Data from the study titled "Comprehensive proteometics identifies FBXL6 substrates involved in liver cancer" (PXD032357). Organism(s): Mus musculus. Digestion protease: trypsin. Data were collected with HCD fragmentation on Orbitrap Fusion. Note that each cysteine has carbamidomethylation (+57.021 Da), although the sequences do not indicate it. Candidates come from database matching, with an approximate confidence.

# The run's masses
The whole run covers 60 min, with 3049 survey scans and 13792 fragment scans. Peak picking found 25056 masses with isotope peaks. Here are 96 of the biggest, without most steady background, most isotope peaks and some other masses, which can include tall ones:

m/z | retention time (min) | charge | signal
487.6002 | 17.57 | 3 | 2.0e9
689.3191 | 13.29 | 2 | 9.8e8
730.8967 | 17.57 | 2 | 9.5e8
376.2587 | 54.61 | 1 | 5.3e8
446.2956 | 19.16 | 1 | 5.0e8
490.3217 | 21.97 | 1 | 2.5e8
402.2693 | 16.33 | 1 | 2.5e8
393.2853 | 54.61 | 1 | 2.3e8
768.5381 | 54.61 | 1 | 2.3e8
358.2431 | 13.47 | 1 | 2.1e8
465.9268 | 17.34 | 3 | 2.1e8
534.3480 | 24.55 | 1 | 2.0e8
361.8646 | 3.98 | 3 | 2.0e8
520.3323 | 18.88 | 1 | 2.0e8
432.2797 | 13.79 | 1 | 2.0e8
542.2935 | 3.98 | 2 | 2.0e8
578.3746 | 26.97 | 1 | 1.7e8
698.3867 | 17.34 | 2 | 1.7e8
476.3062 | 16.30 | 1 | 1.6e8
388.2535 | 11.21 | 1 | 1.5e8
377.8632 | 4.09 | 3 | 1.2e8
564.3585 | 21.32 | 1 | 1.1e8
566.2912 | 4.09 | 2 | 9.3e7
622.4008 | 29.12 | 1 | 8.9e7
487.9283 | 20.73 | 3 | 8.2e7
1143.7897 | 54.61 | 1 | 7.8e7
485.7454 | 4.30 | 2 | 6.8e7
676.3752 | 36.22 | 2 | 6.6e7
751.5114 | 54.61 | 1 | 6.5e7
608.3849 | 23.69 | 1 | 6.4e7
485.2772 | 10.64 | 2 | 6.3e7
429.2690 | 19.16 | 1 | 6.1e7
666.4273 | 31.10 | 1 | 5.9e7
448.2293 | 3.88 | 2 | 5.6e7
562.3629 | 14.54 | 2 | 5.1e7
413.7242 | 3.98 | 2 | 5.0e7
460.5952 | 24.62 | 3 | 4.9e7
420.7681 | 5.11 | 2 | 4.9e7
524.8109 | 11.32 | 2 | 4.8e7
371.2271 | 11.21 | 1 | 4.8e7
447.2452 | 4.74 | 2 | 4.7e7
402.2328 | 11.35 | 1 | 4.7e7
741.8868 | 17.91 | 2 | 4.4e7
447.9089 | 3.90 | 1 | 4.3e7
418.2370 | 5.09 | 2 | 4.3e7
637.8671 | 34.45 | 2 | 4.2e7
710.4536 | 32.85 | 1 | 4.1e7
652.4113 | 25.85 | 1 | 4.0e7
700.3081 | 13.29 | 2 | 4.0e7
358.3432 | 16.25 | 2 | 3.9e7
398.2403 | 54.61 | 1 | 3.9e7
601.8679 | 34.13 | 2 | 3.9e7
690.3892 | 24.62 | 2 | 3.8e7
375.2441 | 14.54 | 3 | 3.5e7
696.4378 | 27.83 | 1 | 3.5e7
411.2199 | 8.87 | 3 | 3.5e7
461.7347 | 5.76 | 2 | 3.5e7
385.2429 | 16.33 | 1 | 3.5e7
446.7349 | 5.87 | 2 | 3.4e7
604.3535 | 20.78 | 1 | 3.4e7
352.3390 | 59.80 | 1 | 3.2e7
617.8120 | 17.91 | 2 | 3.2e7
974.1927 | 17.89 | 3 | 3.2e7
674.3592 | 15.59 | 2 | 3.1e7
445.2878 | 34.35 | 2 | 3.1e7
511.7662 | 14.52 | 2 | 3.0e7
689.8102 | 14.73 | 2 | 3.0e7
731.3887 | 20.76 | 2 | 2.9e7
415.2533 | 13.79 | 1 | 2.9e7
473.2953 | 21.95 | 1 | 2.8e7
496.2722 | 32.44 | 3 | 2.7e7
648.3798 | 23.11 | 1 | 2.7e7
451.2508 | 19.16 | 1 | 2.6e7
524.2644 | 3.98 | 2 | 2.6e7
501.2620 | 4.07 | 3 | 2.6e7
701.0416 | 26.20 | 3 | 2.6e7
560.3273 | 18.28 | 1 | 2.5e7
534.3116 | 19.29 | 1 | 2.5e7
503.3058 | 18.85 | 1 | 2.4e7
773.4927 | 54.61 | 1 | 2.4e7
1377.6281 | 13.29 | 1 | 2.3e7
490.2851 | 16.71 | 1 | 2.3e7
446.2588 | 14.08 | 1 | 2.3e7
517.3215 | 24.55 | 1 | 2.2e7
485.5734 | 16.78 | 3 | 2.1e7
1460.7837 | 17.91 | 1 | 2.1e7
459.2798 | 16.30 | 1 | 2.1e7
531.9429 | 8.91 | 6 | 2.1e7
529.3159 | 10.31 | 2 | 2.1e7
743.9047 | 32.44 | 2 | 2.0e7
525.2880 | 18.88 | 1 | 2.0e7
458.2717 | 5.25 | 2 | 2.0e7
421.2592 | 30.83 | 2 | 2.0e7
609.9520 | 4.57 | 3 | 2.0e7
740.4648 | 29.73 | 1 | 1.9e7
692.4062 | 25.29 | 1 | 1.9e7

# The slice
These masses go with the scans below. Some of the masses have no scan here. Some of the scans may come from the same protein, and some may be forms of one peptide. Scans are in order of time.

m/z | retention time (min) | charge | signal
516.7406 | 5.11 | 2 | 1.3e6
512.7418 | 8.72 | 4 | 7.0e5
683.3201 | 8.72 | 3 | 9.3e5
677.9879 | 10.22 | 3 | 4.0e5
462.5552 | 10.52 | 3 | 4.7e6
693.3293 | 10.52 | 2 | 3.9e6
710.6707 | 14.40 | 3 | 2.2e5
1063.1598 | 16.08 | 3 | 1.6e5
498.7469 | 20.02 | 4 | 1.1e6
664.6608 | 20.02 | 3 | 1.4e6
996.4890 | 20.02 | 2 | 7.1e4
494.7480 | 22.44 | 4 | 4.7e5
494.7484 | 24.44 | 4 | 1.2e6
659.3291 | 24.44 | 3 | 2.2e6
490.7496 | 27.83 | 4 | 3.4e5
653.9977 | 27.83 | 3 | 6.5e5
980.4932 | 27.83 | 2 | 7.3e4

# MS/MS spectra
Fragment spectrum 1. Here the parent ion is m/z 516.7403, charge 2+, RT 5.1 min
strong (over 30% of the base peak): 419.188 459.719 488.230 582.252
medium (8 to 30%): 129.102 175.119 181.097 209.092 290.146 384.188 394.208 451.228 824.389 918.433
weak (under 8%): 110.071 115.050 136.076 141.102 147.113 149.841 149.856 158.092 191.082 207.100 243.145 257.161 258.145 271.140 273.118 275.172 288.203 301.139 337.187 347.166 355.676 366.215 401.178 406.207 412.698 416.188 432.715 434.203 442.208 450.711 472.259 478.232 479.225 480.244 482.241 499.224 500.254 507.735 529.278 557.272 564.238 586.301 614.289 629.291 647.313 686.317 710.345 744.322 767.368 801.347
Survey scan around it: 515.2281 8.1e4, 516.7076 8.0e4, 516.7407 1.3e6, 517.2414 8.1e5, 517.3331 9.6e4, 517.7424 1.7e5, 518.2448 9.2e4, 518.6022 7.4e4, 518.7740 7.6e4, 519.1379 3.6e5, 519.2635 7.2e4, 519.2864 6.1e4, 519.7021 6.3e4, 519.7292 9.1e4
Interpretation: (pyro)-QPK(gg)YEDR
Est. probability: 0.99
Protein: Cytochrome P450 2A4 (Cyp2a4, P15392) (or a close relative)
Peak identities:
mz,ion
582.25,y4
419.19,y3
290.15,y2
175.12,y1
209.09,b2
451.23,b3
181.10,a2
824.39,y5
401.18,y3-H2O
564.24,y4-H2O
412.70,y5^2+
191.08,b2-H2O
136.08,imm Y
507.74,parent-H2O^2+
434.20,b3-NH3
273.12,y2-NH3
614.29,b4
586.30,a4
158.09,y1-NH3

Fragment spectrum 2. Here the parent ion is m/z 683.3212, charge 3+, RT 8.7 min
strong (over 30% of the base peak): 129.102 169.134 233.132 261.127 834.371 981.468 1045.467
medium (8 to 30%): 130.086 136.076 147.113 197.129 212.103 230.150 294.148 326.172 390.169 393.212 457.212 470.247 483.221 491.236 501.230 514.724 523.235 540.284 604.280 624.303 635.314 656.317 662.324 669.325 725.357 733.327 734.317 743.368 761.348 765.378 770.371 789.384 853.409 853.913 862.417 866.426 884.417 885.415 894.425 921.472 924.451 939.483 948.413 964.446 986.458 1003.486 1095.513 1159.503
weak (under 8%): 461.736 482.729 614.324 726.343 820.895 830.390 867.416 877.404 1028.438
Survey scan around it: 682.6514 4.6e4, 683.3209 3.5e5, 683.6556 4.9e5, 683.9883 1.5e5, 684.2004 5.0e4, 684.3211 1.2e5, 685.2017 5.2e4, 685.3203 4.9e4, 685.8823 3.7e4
Interpretation: M(ox)LEEK(gg)KNPNTEFYM(ox)K
Est. probability: 0.75
Also possible: M(ox)LEEKK(gg)NPNTEFYM(ox)K (0.20)
Protein: Cytochrome P450 2A4 (Cyp2a4, P15392) (or a close relative)
Peak identities, taking the likeliest candidate:
mz,ion
233.13,a2
1045.47,y8
981.47,y8-CH4SO
129.10,y1-H2O
834.37,y6
261.13,b2
604.28,y4
770.37,y6-CH4SO
523.24,y8^2+
294.15,y2
457.21,y3
390.17,b3
733.33,y5
894.43,y13^2+
862.42,y13-CH4SO^2+
948.41,y7
540.28,y4-CH4SO
1159.50,y9
491.24,y8-CH4SO^2+
147.11,y1
885.42,y13-H2O^2+
1003.49,b7
884.42,y7-CH4SO
1095.51,y9-CH4SO
230.15,y2-CH4SO
136.08,imm Y
765.38,y11^2+
514.72,y8-NH3^2+
197.13,b2-CH4SO
212.10,int. NP
501.23,int. EEK(gg)
939.48,b7-CH4SO
393.21,y3-CH4SO
326.17,b3-CH4SO
669.33,y5-CH4SO
761.35,b5
483.22,int. EEK(gg)-H2O
130.09,y1-NH3
986.46,b7-NH3
820.90,y12-H2O^2+
1028.44,y8-NH3
614.32,int. EK(gg)KN

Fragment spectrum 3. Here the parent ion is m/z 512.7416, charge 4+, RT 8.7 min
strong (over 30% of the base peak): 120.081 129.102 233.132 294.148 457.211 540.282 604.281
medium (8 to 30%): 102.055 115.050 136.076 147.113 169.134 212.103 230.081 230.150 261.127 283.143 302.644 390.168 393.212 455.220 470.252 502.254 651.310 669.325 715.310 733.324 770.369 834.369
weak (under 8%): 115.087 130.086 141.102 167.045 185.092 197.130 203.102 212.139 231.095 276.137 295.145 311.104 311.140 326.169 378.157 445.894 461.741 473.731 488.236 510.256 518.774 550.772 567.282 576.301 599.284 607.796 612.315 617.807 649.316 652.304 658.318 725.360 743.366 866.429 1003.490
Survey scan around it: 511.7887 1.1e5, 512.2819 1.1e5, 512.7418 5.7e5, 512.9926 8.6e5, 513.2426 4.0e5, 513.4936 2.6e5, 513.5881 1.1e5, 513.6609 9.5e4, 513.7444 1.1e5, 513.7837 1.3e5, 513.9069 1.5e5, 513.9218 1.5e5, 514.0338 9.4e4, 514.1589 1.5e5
Interpretation: M(ox)LEEKK(gg)NPNTEFYM(ox)K
Est. probability: 0.60
Also possible: M(ox)LEEK(gg)KNPNTEFYM(ox)K (0.40)
Protein: Cytochrome P450 2A4 (Cyp2a4, P15392) (or a close relative)
Peak identities, taking the likeliest candidate:
mz,ion
604.28,y4
457.21,y3
540.28,y4-CH4SO
233.13,a2
120.08,imm F
294.15,y2
129.10,y1-H2O
136.08,imm Y
393.21,y3-CH4SO
733.32,y5
230.15,y2-CH4SO
261.13,b2
834.37,y6
669.33,y5-CH4SO
147.11,y1
212.10,int. NP
715.31,y5-H2O
102.06,imm E
390.17,b3
770.37,y6-CH4SO
283.14,int. FY-CO
302.64,y4^2+
326.17,b3-CH4SO
311.14,int. FY
550.77,b8^2+
607.80,b9^2+
1003.49,b7
130.09,y1-NH3
231.10,int. TE
203.10,int. TE-CO
311.10,int. YM(ox)
599.28,b9-NH3^2+
197.13,b2-CH4SO
649.32,b10-H2O^2+
276.14,y2-H2O
658.32,b10^2+

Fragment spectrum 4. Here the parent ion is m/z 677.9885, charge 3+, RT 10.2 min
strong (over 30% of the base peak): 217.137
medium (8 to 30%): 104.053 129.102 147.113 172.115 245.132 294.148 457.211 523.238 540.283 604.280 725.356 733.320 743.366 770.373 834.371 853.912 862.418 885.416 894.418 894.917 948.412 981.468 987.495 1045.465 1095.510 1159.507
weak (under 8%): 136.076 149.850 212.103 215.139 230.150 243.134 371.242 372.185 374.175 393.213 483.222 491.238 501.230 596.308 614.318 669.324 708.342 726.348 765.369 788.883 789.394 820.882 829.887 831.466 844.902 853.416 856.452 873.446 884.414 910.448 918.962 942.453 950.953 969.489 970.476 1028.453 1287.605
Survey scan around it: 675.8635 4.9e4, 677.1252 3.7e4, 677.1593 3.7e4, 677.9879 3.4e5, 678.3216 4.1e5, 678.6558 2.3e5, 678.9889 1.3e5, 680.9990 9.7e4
Interpretation: MLEEK(gg)KNPNTEFYM(ox)K
Est. probability: 0.85
Also possible: MLEEKK(gg)NPNTEFYM(ox)K (0.10)
Protein: Cytochrome P450 2A4 (Cyp2a4, P15392) (or a close relative)
Peak identities, taking the likeliest candidate:
mz,ion
217.14,a2
1045.47,y8
981.47,y8-CH4SO
245.13,b2
104.05,imm M
834.37,y6
129.10,y1-H2O
294.15,y2
604.28,y4
894.92,y13^2+ M+1
457.21,y3
862.42,y13-CH4SO^2+
523.24,y8^2+
885.42,y13-H2O^2+
770.37,y6-CH4SO
894.42,y13^2+
1095.51,y9-CH4SO
987.50,b7
733.32,y5
147.11,y1
540.28,y4-CH4SO
1159.51,y9
948.41,y7
501.23,int. EEK(gg)
884.41,y7-CH4SO
765.37,y11^2+
374.18,b3
669.32,y5-CH4SO
371.24,int. K(gg)K
230.15,y2-CH4SO
950.95,y14^2+
969.49,b7-H2O
136.08,imm Y
483.22,int. EEK(gg)-H2O
918.96,y14-CH4SO^2+
614.32,int. LEEK(gg)
1287.61,y10
820.88,y12-H2O^2+
491.24,y8-CH4SO^2+
393.21,y3-CH4SO
212.10,int. NP
942.45,y14-NH3^2+
970.48,b7-NH3
372.19,int. EK(gg)
829.89,y12^2+
873.45,b6
243.13,int. LE
215.14,int. LE-CO

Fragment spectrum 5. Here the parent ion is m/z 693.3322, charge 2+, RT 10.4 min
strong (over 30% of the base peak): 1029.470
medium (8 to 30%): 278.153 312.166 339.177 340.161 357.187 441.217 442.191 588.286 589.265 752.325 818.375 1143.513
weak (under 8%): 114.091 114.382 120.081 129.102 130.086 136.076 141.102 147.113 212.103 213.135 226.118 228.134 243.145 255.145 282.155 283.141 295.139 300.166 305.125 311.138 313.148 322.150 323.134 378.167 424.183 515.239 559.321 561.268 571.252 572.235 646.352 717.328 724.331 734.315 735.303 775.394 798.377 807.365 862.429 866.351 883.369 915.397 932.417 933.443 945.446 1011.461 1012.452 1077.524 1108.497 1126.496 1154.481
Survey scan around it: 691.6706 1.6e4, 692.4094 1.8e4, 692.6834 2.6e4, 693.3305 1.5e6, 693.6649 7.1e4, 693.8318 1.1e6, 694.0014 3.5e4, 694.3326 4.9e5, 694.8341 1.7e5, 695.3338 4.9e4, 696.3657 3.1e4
Interpretation: K(gg)NPNTEFYMK
Est. probability: 0.99
Protein: Cytochrome P450 2A4 (Cyp2a4, P15392) (or a close relative)
Peak identities:
mz,ion
1029.47,y8
588.29,y4
340.16,b2-NH3
357.19,b2
589.27,int. PNTEF
1143.51,y9
752.33,int. PNTEFY
441.22,y3
278.15,y2
442.19,int. PNTE
818.38,y6
339.18,b2-H2O
932.42,y7
147.11,y1
129.10,y1-H2O
295.14,int. PNT-H2O
136.08,imm Y
717.33,y5
1011.46,y8-H2O
1012.45,y8-NH3
313.15,int. PNT
515.24,y8^2+
212.10,int. NP
945.45,b7
130.09,y1-NH3
798.38,b6
1126.50,y9-NH3
1108.50,b8
378.17,int. TEF
311.14,int. FY
120.08,imm F
915.40,y7-NH3

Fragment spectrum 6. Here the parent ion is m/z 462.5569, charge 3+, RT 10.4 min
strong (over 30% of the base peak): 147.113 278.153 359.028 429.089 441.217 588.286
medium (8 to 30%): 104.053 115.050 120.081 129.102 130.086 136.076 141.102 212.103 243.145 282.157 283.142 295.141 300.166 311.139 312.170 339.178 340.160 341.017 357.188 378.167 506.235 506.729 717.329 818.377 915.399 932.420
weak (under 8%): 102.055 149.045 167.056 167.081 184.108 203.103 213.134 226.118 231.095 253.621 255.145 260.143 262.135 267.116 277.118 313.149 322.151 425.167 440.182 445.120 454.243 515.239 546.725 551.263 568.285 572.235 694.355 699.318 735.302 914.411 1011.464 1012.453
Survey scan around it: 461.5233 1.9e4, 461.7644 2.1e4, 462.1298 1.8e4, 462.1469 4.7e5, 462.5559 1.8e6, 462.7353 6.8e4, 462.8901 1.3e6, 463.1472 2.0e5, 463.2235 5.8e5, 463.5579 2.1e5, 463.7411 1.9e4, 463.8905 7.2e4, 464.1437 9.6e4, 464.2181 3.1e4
Same neutral mass as scan 5, at another charge and at about the same time. Recurring here: scan 5's y1, y2, y3, y4, y5, y6, y7 and y8^2+.
Interpretation: K(gg)NPNTEFYMK
Est. probability: 0.99
Protein: Cytochrome P450 2A4 (Cyp2a4, P15392) (or a close relative)
Peak identities:
mz,ion
588.29,y4
278.15,y2
441.22,y3
147.11,y1
136.08,imm Y
129.10,y1-H2O
818.38,y6
120.08,imm F
283.14,int. FY-CO
212.10,int. NP
506.73,y8-NH3^2+
717.33,y5
357.19,b2
130.09,y1-NH3
340.16,b2-NH3
311.14,int. FY
915.40,y7-NH3
932.42,y7
295.14,int. PNT-H2O
378.17,int. TEF
506.24,y8-H2O^2+
339.18,b2-H2O
104.05,imm M
515.24,y8^2+
699.32,y5-H2O
1012.45,y8-NH3
914.41,y7-H2O
568.29,b4
277.12,int. EF
102.06,imm E
260.14,y2-H2O
1011.46,y8-H2O
313.15,int. PNT
440.18,int. EFY
454.24,b3
551.26,b4-NH3
184.11,int. NP-CO

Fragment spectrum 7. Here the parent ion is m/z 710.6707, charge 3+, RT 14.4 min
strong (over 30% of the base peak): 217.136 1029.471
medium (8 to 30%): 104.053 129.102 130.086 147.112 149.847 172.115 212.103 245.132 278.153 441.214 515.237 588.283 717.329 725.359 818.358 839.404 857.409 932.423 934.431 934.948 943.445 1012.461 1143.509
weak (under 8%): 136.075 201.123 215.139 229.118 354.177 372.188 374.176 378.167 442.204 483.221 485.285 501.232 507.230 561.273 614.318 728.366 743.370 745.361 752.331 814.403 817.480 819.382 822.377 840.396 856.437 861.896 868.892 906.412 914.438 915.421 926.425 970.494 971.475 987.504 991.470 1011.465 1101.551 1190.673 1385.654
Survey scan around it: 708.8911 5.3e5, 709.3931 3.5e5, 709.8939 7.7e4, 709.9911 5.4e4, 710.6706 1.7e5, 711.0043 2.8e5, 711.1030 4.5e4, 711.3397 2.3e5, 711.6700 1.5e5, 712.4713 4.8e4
Compared with scan 4, the neutral mass is about 98.05 Da heavier. The peaks in common include that scan's b2, b3 and y1. Moved by the same mass, divided by the ion's charge: scan 4's y6 to 932.42 (y7 here), y8 to 1143.51 (y9 here), y10 to 1385.65, y11^2+ to 814.40, y13^2+ to 943.45.
Interpretation: MLEEK(gg)K(gg)NPNTEFYMK
Est. probability: 0.90
Protein: Cytochrome P450 2A4 (Cyp2a4, P15392) (or a close relative)
Peak identities:
mz,ion
217.14,a2
1029.47,y8
104.05,imm M
932.42,y7
245.13,b2
1143.51,y9
278.15,y2
588.28,y4
441.21,y3
515.24,y8^2+
147.11,y1
129.10,y1-H2O
934.43,y13-H2O^2+
717.33,y5
212.10,int. NP
1012.46,y8-NH3
130.09,y1-NH3
943.45,y13^2+
614.32,int. LEEK(gg)
1385.65,y10
501.23,int. EEK(gg)
814.40,y11^2+
136.08,imm Y
374.18,b3
987.50,b6
483.22,int. EEK(gg)-H2O
1011.47,y8-H2O
1101.55,b7
752.33,int. PNTEFY
354.18,int. EK(gg)-H2O
485.29,int. K(gg)K(gg)
745.36,b5
728.37,int. EK(gg)K(gg)N
743.37,int. EEK(gg)K(gg)
378.17,int. TEF
372.19,int. EK(gg)
991.47,y14-NH3^2+

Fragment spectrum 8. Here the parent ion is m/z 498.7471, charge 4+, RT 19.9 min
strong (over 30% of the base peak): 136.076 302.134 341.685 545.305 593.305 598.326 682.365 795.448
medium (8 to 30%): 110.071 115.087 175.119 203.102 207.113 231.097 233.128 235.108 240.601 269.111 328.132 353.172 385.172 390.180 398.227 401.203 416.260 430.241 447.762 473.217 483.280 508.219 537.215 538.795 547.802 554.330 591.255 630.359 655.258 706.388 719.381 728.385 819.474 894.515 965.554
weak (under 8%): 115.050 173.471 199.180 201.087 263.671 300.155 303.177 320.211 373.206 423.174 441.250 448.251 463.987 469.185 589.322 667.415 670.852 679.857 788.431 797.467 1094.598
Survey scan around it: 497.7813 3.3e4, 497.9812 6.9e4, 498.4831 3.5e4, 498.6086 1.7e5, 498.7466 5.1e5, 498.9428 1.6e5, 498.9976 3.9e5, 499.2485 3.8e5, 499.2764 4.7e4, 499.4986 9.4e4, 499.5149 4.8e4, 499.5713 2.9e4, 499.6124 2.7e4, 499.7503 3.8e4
Interpretation: M(ox)K(gg)M(ox)PYTEAVIHEIQR
Est. probability: 0.99
Protein: Cytochrome P450 2A4 (Cyp2a4, P15392) (or a close relative)
Peak identities:
mz,ion
682.37,y5
795.45,y6
545.31,y4
136.08,imm Y
598.33,y10^2+
302.13,int. TEA
341.69,y5^2+
483.28,y8^2+
537.22,b3
231.10,int. TE
965.55,y8
894.52,y7
547.80,y9^2+
398.23,y6^2+
416.26,y3
110.07,imm H
473.22,b3-CH4SO
175.12,y1
401.20,int. TEAV
203.10,int. TE-CO
538.80,y9-H2O^2+
447.76,y7^2+
390.18,b2
269.11,b3^2+
719.38,y12-H2O^2+
728.39,y12^2+
201.09,int. EA
300.16,int. EAV
679.86,y11^2+
1094.60,y9
303.18,y2
670.85,y11-H2O^2+
589.32,y10-H2O^2+

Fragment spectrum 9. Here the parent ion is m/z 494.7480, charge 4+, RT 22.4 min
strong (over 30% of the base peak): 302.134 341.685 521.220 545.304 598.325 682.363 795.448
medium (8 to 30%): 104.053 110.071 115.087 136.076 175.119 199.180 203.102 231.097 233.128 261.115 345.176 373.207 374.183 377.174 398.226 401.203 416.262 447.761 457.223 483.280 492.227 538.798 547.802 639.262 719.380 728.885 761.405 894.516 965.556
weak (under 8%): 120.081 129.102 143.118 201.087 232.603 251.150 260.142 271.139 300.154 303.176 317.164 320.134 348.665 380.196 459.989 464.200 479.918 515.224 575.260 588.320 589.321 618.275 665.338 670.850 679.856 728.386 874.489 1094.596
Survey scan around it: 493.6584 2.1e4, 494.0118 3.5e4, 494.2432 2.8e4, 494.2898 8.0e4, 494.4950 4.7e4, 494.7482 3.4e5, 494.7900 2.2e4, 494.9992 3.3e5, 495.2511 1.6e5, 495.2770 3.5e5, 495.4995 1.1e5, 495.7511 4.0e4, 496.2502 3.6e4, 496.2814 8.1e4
Relative to scan 8, this peptide measures about 16.00 Da lighter. The peaks in common include scan 8's y7^2+, y8, y8^2+, y9, y9^2+, y10^2+, y11^2+ and y12^2+. Moved by the same mass, divided by the ion's charge: that scan's b2 to 374.18, b3 to 521.22, b3^2+ to 261.12.
Interpretation: MK(gg)M(ox)PYTEAVIHEIQR
Est. probability: 0.70
Also possible: M(ox)K(gg)MPYTEAVIHEIQR (0.30)
Protein: Cytochrome P450 2A4 (Cyp2a4, P15392) (or a close relative)
Peak identities, taking the likeliest candidate:
mz,ion
682.36,y5
795.45,y6
545.30,y4
598.33,y10^2+
521.22,b3
302.13,int. TEA
341.69,y5^2+
136.08,imm Y
483.28,y8^2+
965.56,y8
231.10,int. TE
894.52,y7
398.23,y6^2+
416.26,y3
547.80,y9^2+
110.07,imm H
538.80,y9-H2O^2+
401.20,int. TEAV
175.12,y1
719.38,y12-H2O^2+
374.18,b2
203.10,int. TE-CO
104.05,imm M
457.22,b3-CH4SO
447.76,y7^2+
261.12,b3^2+
728.89,y12^2+ M+1
303.18,y2
728.39,y12^2+
201.09,int. EA
300.15,int. EAV
618.28,b4
670.85,y11-H2O^2+
665.34,y5-NH3
251.15,int. IH
589.32,y10-H2O^2+
679.86,y11^2+
1094.60,y9

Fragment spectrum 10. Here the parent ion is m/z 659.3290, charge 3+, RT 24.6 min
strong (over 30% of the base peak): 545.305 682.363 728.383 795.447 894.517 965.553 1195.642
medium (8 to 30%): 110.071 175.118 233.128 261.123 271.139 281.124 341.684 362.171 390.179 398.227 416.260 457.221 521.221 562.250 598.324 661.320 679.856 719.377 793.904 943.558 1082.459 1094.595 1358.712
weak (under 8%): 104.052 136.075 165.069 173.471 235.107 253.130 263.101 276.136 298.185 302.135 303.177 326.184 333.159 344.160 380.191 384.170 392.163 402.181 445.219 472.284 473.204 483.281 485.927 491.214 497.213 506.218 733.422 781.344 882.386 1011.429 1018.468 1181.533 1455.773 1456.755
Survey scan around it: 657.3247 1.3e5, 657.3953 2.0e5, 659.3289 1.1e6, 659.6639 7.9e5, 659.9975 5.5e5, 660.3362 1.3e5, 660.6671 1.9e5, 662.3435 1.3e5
Compared with scan 8, the neutral mass is about 15.99 Da lighter. Recurring here: scan 8's y6^2+, y7, y8, y8^2+, y9, y10^2+, y11^2+ and y12^2+. Moved by the same mass: that scan's b3 to 521.22.
Interpretation: M(ox)K(gg)MPYTEAVIHEIQR
Est. probability: 0.99
Protein: Cytochrome P450 2A4 (Cyp2a4, P15392) (or a close relative)
Peak identities:
mz,ion
682.36,y5
795.45,y6
728.38,y12^2+
965.55,y8
894.52,y7
545.31,y4
1195.64,y10
793.90,y13^2+
1094.60,y9
521.22,b3
341.68,y5^2+
233.13,int. PY-CO
598.32,y10^2+
390.18,b2
416.26,y3
261.12,int. PY
562.25,int. PYTEA
457.22,b3-CH4SO
1358.71,y11
661.32,int. PYTEAV
175.12,y1
679.86,y11^2+
1082.46,b8
719.38,y12-H2O^2+
362.17,int. PYT
110.07,imm H
398.23,y6^2+
491.21,int. PYTE
1455.77,y12
326.18,b2-CH4SO
302.14,int. TEA
483.28,y8^2+
136.08,imm Y
781.34,b5
485.93,y12^3+
303.18,y2
1018.47,b8-CH4SO
392.16,int. MPY
1011.43,b7
882.39,b6
344.16,int. PYT-H2O
104.05,imm M
1181.53,b9
506.22,b7^2+
380.19,int. IHE
497.21,b7-H2O^2+

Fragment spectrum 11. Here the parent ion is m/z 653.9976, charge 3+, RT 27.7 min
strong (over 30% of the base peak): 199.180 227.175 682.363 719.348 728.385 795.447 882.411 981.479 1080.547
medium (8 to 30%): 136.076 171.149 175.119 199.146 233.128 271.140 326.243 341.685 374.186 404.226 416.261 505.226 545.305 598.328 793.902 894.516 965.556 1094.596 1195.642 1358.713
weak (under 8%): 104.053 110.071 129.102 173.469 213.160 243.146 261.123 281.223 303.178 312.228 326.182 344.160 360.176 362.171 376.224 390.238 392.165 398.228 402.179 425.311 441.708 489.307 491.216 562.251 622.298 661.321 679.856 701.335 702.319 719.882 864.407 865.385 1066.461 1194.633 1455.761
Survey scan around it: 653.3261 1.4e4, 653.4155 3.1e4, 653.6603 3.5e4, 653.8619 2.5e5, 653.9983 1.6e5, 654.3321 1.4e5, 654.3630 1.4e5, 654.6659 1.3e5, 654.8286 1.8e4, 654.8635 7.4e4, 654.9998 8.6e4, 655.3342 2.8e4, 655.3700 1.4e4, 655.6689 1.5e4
Against scan 10, this peptide measures about 15.99 Da lighter. Shared peaks include scan 10's y9, y10, y10^2+, y11, y11^2+, y12, y12^2+ and y13^2+. Shifted by that mass: scan 10's b2 to 374.19, b3 to 505.23, b8 to 1066.46.
Interpretation: MK(gg)MPYTEAVIHEIQR
Est. probability: 0.99
Protein: Cytochrome P450 2A4 (Cyp2a4, P15392) (or a close relative)
Peak identities:
mz,ion
682.36,y5
795.45,y6
728.39,y12^2+
1195.64,y10
894.52,y7
965.56,y8
793.90,y13^2+
545.31,y4
1094.60,y9
505.23,b3
374.19,b2
341.69,y5^2+
136.08,imm Y
175.12,y1
1358.71,y11
598.33,y10^2+
416.26,y3
562.25,int. PYTEA
679.86,y11^2+
661.32,int. PYTEAV
104.05,imm M
110.07,imm H
362.17,int. PYT
303.18,y2
1066.46,b8
1455.76,y12
398.23,y6^2+
344.16,int. PYT-H2O
491.22,int. PYTE
392.17,int. MPY

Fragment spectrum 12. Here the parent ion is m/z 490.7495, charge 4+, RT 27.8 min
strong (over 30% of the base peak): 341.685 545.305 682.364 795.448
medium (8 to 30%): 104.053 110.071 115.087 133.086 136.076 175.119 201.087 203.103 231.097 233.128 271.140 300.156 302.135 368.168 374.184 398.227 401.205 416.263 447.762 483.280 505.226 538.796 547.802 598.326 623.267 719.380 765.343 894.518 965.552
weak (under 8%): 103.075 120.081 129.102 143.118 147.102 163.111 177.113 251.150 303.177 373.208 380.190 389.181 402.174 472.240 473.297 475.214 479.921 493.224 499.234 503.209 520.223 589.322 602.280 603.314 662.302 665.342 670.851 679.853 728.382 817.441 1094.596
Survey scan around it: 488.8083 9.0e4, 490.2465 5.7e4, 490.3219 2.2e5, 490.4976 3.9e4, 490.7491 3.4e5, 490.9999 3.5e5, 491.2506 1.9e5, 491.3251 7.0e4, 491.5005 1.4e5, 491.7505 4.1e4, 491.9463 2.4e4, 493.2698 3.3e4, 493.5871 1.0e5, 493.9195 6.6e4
The same neutral mass as scan 11, in a different charge state and at about the same time. Recurring here: scan 11's y6, y6^2+, y7, y8, y9, y10^2+, y11^2+ and y12^2+.
Interpretation: MK(gg)MPYTEAVIHEIQR
Est. probability: 0.99
Protein: Cytochrome P450 2A4 (Cyp2a4, P15392) (or a close relative)
Peak identities:
mz,ion
682.36,y5
795.45,y6
545.31,y4
341.69,y5^2+
505.23,b3
136.08,imm Y
483.28,y8^2+
598.33,y10^2+
302.14,int. TEA
416.26,y3
398.23,y6^2+
894.52,y7
965.55,y8
719.38,y12-H2O^2+
231.10,int. TE
104.05,imm M
547.80,y9^2+
538.80,y9-H2O^2+
110.07,imm H
203.10,int. TE-CO
374.18,b2
175.12,y1
765.34,b5
447.76,y7^2+
201.09,int. EA
300.16,int. EAV
401.21,int. TEAV
303.18,y2
589.32,y10-H2O^2+
670.85,y11-H2O^2+
602.28,b4
679.85,y11^2+
728.38,y12^2+
1094.60,y9
665.34,y5-NH3
251.15,int. IH
380.19,int. IHE

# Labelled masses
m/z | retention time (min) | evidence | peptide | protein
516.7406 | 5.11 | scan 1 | (pyro)-QPK(gg)YEDR | Cyp2a4 (or a close relative)
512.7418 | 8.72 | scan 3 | M(ox)LEEKK(gg)NPNTEFYM(ox)K (site uncertain) | Cyp2a4 (or a close relative)
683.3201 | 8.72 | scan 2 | M(ox)LEEK(gg)KNPNTEFYM(ox)K (site uncertain) | Cyp2a4 (or a close relative)
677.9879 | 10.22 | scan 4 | MLEEK(gg)KNPNTEFYM(ox)K (site uncertain) | Cyp2a4 (or a close relative)
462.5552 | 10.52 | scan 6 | K(gg)NPNTEFYMK | Cyp2a4 (or a close relative)
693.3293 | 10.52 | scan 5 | K(gg)NPNTEFYMK | Cyp2a4 (or a close relative)
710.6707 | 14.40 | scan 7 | MLEEK(gg)K(gg)NPNTEFYMK | Cyp2a4 (or a close relative)
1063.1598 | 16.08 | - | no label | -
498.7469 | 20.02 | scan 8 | M(ox)K(gg)M(ox)PYTEAVIHEIQR | Cyp2a4 (or a close relative)
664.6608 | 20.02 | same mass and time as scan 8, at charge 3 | M(ox)K(gg)M(ox)PYTEAVIHEIQR | Cyp2a4 (or a close relative)
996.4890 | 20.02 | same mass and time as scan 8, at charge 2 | M(ox)K(gg)M(ox)PYTEAVIHEIQR | Cyp2a4 (or a close relative)
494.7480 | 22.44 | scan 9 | MK(gg)M(ox)PYTEAVIHEIQR (site uncertain) | Cyp2a4 (or a close relative)
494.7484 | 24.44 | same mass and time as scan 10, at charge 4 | M(ox)K(gg)MPYTEAVIHEIQR | Cyp2a4 (or a close relative)
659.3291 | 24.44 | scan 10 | M(ox)K(gg)MPYTEAVIHEIQR | Cyp2a4 (or a close relative)
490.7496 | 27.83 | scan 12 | MK(gg)MPYTEAVIHEIQR | Cyp2a4 (or a close relative)
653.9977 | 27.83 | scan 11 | MK(gg)MPYTEAVIHEIQR | Cyp2a4 (or a close relative)
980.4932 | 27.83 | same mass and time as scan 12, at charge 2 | MK(gg)MPYTEAVIHEIQR | Cyp2a4 (or a close relative)

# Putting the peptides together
- Scans 1, 2, 3, 4, 5, 6, 7, 8, 9, 10, 11 and 12: 4 peptides of Cytochrome P450 2A4 (Cyp2a4, P15392). These scans cover residues 275-289 and 340-361 of its 494 residues. Each could also come from a close relative.